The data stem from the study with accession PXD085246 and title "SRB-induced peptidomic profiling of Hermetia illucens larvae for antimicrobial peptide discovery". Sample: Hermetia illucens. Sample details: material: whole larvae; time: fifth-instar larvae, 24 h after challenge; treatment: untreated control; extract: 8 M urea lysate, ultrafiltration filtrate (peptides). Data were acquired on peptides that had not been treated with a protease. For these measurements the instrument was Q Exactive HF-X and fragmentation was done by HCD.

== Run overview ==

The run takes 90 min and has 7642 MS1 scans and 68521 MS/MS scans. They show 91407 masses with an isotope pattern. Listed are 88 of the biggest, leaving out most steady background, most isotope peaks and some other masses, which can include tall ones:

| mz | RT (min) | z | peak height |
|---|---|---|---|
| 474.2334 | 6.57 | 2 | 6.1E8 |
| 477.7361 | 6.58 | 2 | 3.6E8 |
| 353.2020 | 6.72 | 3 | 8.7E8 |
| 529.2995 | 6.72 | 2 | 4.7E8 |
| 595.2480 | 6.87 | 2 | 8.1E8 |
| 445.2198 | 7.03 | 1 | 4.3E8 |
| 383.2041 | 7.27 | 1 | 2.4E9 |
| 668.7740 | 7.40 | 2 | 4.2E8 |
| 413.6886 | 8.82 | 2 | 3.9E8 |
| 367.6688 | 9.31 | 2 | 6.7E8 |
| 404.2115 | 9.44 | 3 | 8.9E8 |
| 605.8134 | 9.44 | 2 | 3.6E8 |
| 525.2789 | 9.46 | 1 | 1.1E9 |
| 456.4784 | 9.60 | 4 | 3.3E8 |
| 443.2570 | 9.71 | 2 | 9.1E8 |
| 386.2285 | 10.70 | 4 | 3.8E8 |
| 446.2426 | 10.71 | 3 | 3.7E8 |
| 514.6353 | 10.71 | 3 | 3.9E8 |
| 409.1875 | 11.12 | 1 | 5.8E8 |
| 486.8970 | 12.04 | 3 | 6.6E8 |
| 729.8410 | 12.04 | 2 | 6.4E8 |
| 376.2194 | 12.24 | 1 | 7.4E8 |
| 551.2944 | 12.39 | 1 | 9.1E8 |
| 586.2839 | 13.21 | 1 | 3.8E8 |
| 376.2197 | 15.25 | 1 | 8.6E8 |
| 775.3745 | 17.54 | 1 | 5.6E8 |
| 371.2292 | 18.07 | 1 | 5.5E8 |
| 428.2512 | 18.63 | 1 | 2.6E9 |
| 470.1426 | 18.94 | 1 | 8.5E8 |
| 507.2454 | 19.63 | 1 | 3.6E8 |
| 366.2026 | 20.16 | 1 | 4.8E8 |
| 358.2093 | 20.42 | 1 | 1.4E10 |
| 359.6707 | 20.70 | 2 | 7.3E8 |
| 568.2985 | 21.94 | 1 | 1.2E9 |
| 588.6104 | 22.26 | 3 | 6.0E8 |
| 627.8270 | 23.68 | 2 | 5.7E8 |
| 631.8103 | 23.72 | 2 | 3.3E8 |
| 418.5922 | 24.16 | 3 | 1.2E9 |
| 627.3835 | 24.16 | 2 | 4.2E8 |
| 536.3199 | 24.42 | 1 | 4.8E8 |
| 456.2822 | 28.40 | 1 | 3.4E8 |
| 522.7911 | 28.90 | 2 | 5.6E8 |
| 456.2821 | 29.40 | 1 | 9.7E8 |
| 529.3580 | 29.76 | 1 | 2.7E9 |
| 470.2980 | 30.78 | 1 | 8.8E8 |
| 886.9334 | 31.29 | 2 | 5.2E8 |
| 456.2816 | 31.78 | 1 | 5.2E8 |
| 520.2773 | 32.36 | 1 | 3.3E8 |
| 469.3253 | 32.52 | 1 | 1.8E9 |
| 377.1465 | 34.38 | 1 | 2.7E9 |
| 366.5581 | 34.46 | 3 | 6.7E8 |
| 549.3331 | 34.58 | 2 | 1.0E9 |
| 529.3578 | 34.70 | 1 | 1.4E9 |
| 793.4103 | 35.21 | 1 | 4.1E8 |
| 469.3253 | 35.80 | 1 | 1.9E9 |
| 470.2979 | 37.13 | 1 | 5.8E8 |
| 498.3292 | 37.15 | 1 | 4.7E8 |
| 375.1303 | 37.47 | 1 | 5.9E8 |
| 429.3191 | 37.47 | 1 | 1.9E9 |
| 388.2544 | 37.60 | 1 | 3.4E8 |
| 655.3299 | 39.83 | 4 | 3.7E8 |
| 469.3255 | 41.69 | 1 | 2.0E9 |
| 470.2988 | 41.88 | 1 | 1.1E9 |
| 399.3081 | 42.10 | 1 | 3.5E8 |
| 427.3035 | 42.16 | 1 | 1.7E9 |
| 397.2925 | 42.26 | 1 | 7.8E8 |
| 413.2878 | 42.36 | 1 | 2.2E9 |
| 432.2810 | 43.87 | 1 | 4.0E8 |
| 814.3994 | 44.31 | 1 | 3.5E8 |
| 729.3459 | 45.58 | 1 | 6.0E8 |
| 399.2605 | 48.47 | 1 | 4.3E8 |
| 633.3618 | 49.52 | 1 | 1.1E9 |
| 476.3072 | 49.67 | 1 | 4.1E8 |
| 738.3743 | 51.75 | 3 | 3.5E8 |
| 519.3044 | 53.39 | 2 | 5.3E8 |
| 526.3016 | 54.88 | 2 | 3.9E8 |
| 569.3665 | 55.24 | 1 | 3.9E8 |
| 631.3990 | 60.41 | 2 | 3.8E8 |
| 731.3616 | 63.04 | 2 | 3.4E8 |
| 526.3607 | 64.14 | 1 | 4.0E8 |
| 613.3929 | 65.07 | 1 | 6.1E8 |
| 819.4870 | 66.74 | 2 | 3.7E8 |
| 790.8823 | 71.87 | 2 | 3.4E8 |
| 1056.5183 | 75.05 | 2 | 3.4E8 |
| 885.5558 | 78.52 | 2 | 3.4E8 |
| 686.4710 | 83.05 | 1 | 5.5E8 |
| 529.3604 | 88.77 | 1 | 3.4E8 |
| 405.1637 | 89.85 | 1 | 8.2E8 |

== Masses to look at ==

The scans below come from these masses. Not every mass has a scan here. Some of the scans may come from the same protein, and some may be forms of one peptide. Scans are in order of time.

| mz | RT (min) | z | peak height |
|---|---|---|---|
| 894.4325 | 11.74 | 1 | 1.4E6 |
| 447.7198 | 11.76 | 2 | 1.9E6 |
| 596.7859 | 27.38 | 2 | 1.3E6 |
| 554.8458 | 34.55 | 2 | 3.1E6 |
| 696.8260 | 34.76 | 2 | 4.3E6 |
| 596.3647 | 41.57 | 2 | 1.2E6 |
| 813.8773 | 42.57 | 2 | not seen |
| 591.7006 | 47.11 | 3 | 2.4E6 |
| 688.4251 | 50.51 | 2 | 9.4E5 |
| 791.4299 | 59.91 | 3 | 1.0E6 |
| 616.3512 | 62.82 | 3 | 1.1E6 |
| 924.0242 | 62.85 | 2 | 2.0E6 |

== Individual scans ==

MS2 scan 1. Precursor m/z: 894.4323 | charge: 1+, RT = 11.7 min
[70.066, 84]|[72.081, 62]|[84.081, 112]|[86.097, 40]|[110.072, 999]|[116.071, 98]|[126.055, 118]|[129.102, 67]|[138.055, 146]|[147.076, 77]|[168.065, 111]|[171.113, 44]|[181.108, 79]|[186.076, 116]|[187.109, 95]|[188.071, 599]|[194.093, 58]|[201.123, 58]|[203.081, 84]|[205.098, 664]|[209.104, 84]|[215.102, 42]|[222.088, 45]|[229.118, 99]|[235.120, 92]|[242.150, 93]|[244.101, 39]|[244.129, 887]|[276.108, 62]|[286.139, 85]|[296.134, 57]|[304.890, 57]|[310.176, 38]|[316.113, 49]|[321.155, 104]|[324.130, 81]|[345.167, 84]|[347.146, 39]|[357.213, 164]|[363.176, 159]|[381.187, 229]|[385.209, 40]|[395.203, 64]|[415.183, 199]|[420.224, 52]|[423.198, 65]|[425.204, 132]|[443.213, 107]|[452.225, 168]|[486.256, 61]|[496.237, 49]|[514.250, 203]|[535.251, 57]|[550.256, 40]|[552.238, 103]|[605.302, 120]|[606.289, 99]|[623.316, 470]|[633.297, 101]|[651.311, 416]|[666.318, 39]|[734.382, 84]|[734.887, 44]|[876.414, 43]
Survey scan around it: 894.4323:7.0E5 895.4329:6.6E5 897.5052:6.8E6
Ranked matches:
- EVVDAHPQ	0.99
Labelled peaks: 70.066 Imm-P, 72.081 Imm-V, 110.072 Imm-H, 147.076 y1, 181.108 internal AH-CO, 187.109 internal VD-CO, 201.123 a2, 209.104 internal AH, 215.102 internal VD, 229.118 b2, 235.120 internal HP, 244.129 y2, 286.139 internal VDA, 324.130 internal DAH, 363.176 y3-H2O, 381.187 y3, 385.209 internal VVDA, 423.198 internal VDAH, 425.204 b4-H2O, 443.213 b4, 452.225 y4, 486.256 a5, 496.237 b5-H2O, 514.250 b5, 623.316 a6, 633.297 b6-H2O, 651.311 b6, 666.318 y6, 876.414 p-H2O

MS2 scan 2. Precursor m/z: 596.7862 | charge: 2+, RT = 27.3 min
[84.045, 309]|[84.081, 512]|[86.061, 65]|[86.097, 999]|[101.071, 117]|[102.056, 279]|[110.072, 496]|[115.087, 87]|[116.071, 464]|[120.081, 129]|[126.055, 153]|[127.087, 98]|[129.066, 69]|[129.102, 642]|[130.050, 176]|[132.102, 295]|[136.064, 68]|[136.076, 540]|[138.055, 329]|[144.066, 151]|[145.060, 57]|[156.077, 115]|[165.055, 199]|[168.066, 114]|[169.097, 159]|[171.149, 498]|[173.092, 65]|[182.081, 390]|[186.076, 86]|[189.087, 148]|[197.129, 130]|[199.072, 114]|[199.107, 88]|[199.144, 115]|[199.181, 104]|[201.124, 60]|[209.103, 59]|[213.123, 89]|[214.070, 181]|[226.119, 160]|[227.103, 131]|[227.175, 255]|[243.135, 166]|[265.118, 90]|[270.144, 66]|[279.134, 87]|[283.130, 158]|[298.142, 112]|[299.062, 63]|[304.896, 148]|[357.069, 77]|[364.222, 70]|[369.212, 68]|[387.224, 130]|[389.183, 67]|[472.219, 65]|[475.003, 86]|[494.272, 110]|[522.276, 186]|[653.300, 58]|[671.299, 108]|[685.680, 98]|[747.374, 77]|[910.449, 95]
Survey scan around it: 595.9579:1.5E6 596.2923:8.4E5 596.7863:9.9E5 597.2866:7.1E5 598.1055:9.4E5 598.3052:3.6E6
Ranked matches:
- VVDAHPQYTY	0.85
Labelled peaks: 84.045 Imm-Q-NH3, 101.071 Imm-Q, 110.072 Imm-H, 136.076 Imm-Y, 171.149 a2, 182.081 y1, 199.144 b2, 265.118 y2-H2O, 283.130 y2, 389.183 internal PQY, 494.272 a5, 522.276 b5, 653.300 y5-H2O, 671.299 y5, 747.374 b7, 910.449 b8

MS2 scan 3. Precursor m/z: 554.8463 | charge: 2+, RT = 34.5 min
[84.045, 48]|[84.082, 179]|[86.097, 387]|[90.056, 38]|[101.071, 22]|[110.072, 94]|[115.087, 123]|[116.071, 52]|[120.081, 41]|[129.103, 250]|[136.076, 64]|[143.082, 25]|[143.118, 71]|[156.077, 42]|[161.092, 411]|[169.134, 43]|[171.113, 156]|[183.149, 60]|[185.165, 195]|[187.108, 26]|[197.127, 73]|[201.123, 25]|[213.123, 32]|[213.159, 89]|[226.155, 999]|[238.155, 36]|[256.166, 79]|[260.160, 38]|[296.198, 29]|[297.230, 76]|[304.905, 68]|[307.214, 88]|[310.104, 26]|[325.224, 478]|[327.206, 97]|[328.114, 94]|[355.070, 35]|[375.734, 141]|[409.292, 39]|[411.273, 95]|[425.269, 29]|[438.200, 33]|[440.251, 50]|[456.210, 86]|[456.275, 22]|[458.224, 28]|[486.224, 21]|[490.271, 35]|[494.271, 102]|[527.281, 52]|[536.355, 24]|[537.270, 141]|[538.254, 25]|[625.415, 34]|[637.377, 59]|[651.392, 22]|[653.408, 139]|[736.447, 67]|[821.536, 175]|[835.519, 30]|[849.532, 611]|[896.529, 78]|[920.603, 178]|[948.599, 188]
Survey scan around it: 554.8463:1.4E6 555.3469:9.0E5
Ranked matches:
- IVAARAAPVVAA	0.90
Labelled peaks: 86.097 Imm-L/I, 90.056 y1, 143.082 y2-H2O, 161.092 y2, 185.165 a2, 213.159 b2, 260.160 y3, 296.198 internal PVV, 327.206 b7++, 375.734 b8++, 425.269 b9++, 440.251 y10-NH3++, 456.275 y5, 625.415 a7, 653.408 b7, 821.536 a9, 849.532 b9, 896.529 y10, 920.603 a10, 948.599 b10

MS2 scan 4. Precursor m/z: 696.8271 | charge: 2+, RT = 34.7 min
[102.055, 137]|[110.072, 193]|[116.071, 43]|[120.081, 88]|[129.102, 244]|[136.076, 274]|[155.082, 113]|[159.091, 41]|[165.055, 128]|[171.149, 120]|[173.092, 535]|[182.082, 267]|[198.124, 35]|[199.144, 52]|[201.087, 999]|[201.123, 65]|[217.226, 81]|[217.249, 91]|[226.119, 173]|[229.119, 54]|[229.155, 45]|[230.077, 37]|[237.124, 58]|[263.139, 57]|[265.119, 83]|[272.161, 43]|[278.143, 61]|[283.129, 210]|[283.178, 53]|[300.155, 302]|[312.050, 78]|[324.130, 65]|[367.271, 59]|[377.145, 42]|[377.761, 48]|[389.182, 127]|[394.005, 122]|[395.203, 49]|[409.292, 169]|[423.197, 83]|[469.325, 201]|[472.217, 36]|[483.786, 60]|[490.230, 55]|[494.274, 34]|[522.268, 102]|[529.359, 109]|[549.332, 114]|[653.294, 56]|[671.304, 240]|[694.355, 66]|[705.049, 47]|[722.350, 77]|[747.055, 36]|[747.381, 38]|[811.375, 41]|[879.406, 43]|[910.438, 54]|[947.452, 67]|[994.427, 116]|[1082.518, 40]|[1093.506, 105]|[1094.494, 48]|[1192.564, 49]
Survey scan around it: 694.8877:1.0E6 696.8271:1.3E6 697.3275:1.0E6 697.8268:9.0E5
Compared with scan 2, this peptide measures about 200.08 Da heavier. The peaks in common include that scan's y1, y2 and y5. Shifted by that mass: that scan's b5 to 722.350 (b7 here), b7 to 947.452 (b9 here).
Ranked matches:
- AEVVDAHPQYTY	0.99
Labelled peaks: 102.055 Imm-E, 110.072 Imm-H, 136.076 Imm-Y, 171.149 internal VV-CO, 173.092 a2, 182.082 y1, 198.124 internal PQ-CO, 199.144 internal VV, 201.087 b2, 201.123 internal EV-CO, 226.119 internal PQ, 229.119 internal EV, 265.119 y2-H2O, 272.161 a3, 283.129 y2, 300.155 b3, 324.130 internal DAH, 389.182 internal PQY, 423.197 internal VDAH, 490.230 internal PQYT, 653.294 y5-H2O, 671.304 y5, 694.355 a7, 722.350 b7, 879.406 y7, 947.452 b9, 994.427 y8, 1192.564 y10

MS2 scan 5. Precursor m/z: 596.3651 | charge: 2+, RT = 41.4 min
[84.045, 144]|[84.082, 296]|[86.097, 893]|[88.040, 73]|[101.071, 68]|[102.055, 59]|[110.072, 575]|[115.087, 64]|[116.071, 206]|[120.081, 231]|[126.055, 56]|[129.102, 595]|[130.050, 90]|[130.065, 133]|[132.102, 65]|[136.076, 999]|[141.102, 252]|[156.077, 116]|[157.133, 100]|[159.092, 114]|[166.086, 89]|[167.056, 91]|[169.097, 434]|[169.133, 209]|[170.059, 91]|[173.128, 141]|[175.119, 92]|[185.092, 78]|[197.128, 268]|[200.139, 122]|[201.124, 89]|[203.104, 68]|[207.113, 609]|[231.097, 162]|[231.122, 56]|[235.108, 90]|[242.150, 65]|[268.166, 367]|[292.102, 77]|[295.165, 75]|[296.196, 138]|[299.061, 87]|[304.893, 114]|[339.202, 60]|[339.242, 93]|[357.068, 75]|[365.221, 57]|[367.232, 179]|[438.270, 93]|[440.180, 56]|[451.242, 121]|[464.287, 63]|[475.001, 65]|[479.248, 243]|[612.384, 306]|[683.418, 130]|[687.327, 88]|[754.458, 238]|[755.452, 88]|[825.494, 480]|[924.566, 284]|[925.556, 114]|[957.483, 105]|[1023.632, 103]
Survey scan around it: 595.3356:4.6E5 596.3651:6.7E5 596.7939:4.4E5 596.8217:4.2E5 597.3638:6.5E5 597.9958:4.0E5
Ranked matches:
- APVVAAAPVVAAR	0.99
Labelled peaks: 141.102 a2, 169.097 b2, 175.119 y1, 242.150 internal VAA, 268.166 b3, 296.196 internal PVV, 339.202 internal AAPV, 339.242 a4, 367.232 b4, 438.270 b5, 612.384 y6, 683.418 y7, 754.458 y8, 825.494 y9, 924.566 y10, 1023.632 y11

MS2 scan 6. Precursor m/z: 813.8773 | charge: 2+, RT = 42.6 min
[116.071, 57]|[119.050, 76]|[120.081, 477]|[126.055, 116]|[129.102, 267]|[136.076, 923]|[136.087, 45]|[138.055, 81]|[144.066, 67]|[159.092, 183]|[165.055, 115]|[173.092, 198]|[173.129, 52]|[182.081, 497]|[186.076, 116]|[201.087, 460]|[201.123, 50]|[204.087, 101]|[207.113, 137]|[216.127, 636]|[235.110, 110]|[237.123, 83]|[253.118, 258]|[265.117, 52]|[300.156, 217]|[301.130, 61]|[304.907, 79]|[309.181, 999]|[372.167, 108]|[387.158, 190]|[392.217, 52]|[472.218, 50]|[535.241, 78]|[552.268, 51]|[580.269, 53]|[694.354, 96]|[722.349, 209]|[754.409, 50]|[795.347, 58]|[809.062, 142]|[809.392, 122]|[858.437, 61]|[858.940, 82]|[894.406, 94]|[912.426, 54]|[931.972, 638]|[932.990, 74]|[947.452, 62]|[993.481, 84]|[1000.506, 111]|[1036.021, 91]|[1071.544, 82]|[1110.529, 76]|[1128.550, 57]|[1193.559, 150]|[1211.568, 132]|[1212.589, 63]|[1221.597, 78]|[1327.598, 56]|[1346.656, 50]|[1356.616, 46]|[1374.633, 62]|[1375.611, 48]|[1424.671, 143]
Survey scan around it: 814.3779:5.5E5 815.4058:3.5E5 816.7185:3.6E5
Relative to scan 4, this peptide measures about 234.10 Da heavier. The peaks in common include that scan's b2, b3, b7, b9 and y1.
Ranked matches:
- AEVVDAHPQYTYAY	0.99
Labelled peaks: 136.076 Imm-Y, 173.092 a2, 182.081 y1, 201.087 b2, 235.110 y2-H2O, 253.118 y2, 300.156 b3, 694.354 a7, 722.349 b7, 947.452 b9, 1110.529 b10, 1193.559 b11-H2O, 1211.568 b11, 1327.598 y11, 1356.616 b12-H2O, 1374.633 b12

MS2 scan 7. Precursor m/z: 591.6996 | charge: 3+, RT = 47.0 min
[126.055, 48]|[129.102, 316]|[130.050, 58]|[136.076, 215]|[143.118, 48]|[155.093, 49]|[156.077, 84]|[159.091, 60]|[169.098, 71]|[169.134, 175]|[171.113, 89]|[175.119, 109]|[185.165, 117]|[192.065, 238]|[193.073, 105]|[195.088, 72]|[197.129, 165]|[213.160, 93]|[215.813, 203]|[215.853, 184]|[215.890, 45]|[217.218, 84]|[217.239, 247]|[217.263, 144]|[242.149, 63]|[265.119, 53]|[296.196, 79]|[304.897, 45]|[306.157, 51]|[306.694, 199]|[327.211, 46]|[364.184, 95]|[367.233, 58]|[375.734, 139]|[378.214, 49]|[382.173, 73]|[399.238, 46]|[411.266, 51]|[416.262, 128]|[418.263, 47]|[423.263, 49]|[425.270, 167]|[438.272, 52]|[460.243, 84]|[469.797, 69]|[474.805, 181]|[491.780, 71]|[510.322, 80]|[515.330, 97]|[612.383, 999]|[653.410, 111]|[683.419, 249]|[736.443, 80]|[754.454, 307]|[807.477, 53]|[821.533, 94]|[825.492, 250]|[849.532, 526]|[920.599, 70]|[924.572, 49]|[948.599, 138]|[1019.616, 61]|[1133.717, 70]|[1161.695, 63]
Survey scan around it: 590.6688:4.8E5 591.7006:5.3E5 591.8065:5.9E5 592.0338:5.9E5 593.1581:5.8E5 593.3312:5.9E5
Compared with scan 5, the neutral mass is about 581.36 Da heavier. Recurring here: scan 5's y1, y6, y7, y8, y9 and y10. Shifted by that mass: scan 5's b3 to 849.532 (b9 here), b4 to 948.599 (b10 here).
Ranked matches:
- IVAARAAPVVAAAPVVAAR	0.99
Labelled peaks: 143.118 internal VA-CO, 169.098 internal AP, 169.134 internal PV-CO, 171.113 internal VA, 175.119 y1, 185.165 a2, 197.129 internal PV, 213.160 b2, 242.149 internal VAA, 296.196 internal PVV, 306.694 y6++, 327.211 b7++, 367.233 internal APVV, 375.734 b8++, 399.238 y4-NH3, 416.262 y4, 425.270 b9++, 438.272 internal PVVAA, 474.805 b10++, 510.322 b11++, 515.330 y5, 612.383 y6, 653.410 b7, 683.419 y7, 754.454 y8, 821.533 a9, 825.492 y9, 849.532 b9, 920.599 a10, 924.572 y10, 948.599 b10, 1133.717 a13, 1161.695 b13

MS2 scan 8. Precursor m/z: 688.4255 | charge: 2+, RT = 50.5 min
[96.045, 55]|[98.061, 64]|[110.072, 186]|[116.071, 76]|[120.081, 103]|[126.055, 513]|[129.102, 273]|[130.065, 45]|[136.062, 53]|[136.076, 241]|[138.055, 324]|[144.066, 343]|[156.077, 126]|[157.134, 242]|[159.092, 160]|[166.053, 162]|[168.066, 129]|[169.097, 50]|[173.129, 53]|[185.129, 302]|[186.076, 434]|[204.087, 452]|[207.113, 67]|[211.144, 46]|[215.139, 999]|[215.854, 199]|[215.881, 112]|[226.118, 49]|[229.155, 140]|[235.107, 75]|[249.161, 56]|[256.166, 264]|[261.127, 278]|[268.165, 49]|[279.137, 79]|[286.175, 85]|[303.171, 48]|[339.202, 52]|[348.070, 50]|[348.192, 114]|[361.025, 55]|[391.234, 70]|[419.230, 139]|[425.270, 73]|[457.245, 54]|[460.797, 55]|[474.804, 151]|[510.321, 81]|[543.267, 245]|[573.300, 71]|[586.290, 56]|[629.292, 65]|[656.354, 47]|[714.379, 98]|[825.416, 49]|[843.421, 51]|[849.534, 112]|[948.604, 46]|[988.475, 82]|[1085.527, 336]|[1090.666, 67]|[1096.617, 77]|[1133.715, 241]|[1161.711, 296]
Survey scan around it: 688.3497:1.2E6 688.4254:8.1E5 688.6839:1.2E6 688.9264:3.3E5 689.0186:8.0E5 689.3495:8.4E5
Compared with scan 3, the neutral mass is about 267.16 Da heavier. Shared peaks include that scan's b9, b9++ and b10.
Ranked matches:
- IVAARAAPVVAAAPV	0.85
Labelled peaks: 215.139 y2, 268.165 y3-H2O, 286.175 y3, 339.202 y4-H2O, 425.270 b9++, 474.804 b10++, 510.321 b11++, 849.534 b9, 948.604 b10, 1090.666 b12, 1133.715 a13, 1161.711 b13

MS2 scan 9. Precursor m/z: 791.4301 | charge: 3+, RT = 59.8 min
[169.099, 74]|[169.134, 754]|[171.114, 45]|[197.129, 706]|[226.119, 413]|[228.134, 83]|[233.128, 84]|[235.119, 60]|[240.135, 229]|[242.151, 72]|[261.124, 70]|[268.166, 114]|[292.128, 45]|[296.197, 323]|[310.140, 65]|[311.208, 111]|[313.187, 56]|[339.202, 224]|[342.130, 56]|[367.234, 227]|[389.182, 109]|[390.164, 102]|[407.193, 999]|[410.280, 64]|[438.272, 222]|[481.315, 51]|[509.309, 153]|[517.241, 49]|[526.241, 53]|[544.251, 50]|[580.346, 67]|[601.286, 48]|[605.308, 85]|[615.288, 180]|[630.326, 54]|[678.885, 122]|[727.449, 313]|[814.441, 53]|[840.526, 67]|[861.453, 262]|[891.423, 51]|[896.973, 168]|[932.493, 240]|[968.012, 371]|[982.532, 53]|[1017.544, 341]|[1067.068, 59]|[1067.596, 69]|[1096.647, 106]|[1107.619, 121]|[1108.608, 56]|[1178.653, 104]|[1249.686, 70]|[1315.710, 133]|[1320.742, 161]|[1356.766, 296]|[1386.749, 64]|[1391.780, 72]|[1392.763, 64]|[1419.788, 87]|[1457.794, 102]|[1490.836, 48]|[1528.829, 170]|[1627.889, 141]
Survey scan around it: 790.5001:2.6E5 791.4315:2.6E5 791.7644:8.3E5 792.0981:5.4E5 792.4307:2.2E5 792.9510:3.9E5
Ranked matches:
- AAPVVAAAPVVAARAEVVDAHPQY	0.90
Labelled peaks: 240.135 b3, 242.151 internal VAA, 268.166 internal APV, 292.128 y2-H2O, 296.197 internal PVV, 310.140 y2, 311.208 a4, 313.187 internal VAAA, 339.202 b4, 367.234 internal APVV, 389.182 y3-H2O, 390.164 y3-NH3, 407.193 y3, 410.280 a5, 438.272 b5, 481.315 a6, 509.309 b6, 526.241 y4-H2O, 544.251 y4, 580.346 b7, 615.288 y5, 861.453 y16++, 896.973 y17++, 932.493 y18++, 968.012 y19++, 1017.544 y20++, 1067.068 y21++

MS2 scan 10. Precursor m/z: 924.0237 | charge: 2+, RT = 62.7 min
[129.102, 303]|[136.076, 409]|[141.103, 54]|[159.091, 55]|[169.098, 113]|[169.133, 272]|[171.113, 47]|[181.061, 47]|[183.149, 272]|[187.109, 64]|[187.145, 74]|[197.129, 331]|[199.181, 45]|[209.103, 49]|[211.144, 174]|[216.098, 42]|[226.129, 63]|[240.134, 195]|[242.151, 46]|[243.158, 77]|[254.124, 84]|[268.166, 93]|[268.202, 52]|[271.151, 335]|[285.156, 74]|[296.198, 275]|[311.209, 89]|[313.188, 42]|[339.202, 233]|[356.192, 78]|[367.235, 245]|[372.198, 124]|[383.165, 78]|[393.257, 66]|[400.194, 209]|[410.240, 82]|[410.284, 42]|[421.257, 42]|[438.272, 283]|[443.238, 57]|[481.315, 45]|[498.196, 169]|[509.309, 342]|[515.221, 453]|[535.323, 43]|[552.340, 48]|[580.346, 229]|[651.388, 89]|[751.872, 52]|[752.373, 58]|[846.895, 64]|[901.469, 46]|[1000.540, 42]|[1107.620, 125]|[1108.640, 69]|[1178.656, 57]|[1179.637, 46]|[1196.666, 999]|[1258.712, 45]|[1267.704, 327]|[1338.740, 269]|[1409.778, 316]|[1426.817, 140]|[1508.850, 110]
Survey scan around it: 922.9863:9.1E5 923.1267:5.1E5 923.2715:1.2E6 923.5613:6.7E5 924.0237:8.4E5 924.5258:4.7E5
Against scan 9, the neutral mass is about 525.24 Da lighter. The peaks in common include scan 9's b3, b4, b5, b6 and b7.
Ranked matches:
- AAPVVAAAPVVAARAEVVDA	0.90
Labelled peaks: 240.134 b3, 242.151 internal VAA, 268.166 internal APV, 296.198 internal PVV, 311.209 a4, 313.188 internal VAAA, 339.202 b4, 367.235 internal APVV, 438.272 b5, 481.315 a6, 509.309 b6, 580.346 b7, 651.388 b8, 901.469 y9, 1000.540 y10, 1178.656 y12-H2O, 1179.637 y12-NH3, 1196.666 y12, 1267.704 y13, 1338.740 y14, 1409.778 y15, 1426.817 b16-H2O, 1508.850 y16

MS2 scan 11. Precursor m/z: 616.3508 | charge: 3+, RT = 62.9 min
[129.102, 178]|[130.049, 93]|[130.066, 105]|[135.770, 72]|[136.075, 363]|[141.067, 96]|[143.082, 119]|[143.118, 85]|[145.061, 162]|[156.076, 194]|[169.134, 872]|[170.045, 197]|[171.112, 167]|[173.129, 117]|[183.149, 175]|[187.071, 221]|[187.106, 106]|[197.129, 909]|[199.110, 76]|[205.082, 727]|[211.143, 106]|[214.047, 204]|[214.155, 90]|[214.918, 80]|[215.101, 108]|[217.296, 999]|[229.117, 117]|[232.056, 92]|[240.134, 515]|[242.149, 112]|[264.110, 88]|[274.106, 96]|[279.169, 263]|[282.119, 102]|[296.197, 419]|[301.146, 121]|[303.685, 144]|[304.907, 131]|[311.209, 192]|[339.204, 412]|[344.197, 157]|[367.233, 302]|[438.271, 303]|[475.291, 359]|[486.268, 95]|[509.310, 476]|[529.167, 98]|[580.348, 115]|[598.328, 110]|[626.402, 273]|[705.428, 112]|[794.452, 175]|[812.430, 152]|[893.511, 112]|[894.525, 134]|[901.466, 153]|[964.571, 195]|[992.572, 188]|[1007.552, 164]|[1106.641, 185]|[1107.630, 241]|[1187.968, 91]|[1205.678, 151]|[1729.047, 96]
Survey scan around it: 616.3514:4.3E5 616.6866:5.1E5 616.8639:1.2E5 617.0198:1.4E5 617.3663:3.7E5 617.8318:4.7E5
Same neutral mass as scan 10, in a different charge state and at about the same time. Recurring here: scan 10's b3, b4, b5, b6, b7 and y9.
Ranked matches:
- AAPVVAAAPVVAARAEVVDA	0.90
Labelled peaks: 143.082 b2, 187.071 y2-H2O, 205.082 y2, 240.134 b3, 242.149 internal VAA, 296.197 internal PVV, 311.209 a4, 339.204 b4, 367.233 internal APVV, 438.271 b5, 509.310 b6, 580.348 b7, 812.430 y8-H2O, 901.466 y9

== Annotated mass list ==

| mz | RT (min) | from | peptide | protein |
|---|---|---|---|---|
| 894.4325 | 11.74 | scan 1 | EVVDAHPQ | Larval cuticle protein A2B (A0A7R8YT67) |
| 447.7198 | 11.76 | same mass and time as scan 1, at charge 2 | EVVDAHPQ | Larval cuticle protein A2B (A0A7R8YT67) |
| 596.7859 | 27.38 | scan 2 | VVDAHPQYTY | Larval cuticle protein A2B (A0A7R8YT67) |
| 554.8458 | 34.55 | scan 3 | IVAARAAPVVAA | Larval cuticle protein A2B (A0A7R8YT67) |
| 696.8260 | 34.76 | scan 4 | AEVVDAHPQYTY | Larval cuticle protein A2B (A0A7R8YT67) |
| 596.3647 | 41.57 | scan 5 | APVVAAAPVVAAR | Larval cuticle protein A2B (A0A7R8YT67) |
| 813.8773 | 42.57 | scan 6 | AEVVDAHPQYTYAY | Larval cuticle protein A2B (A0A7R8YT67) |
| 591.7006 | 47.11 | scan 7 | IVAARAAPVVAAAPVVAAR | Larval cuticle protein A2B (A0A7R8YT67) |
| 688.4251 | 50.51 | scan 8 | IVAARAAPVVAAAPV | Larval cuticle protein A2B (A0A7R8YT67) |
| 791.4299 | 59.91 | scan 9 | AAPVVAAAPVVAARAEVVDAHPQY | Larval cuticle protein A2B (A0A7R8YT67) |
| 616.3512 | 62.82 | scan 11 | AAPVVAAAPVVAARAEVVDA | Larval cuticle protein A2B (A0A7R8YT67) |
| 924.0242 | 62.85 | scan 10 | AAPVVAAAPVVAARAEVVDA | Larval cuticle protein A2B (A0A7R8YT67) |

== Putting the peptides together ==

- Scans 1, 2, 3, 4, 5, 6, 7, 8, 9, 10 and 11: 10 peptides of Larval cuticle protein A2B (HERILL_LOCUS6310, A0A7R8YT67). These scans cover residues 110-142 of its 225 residues.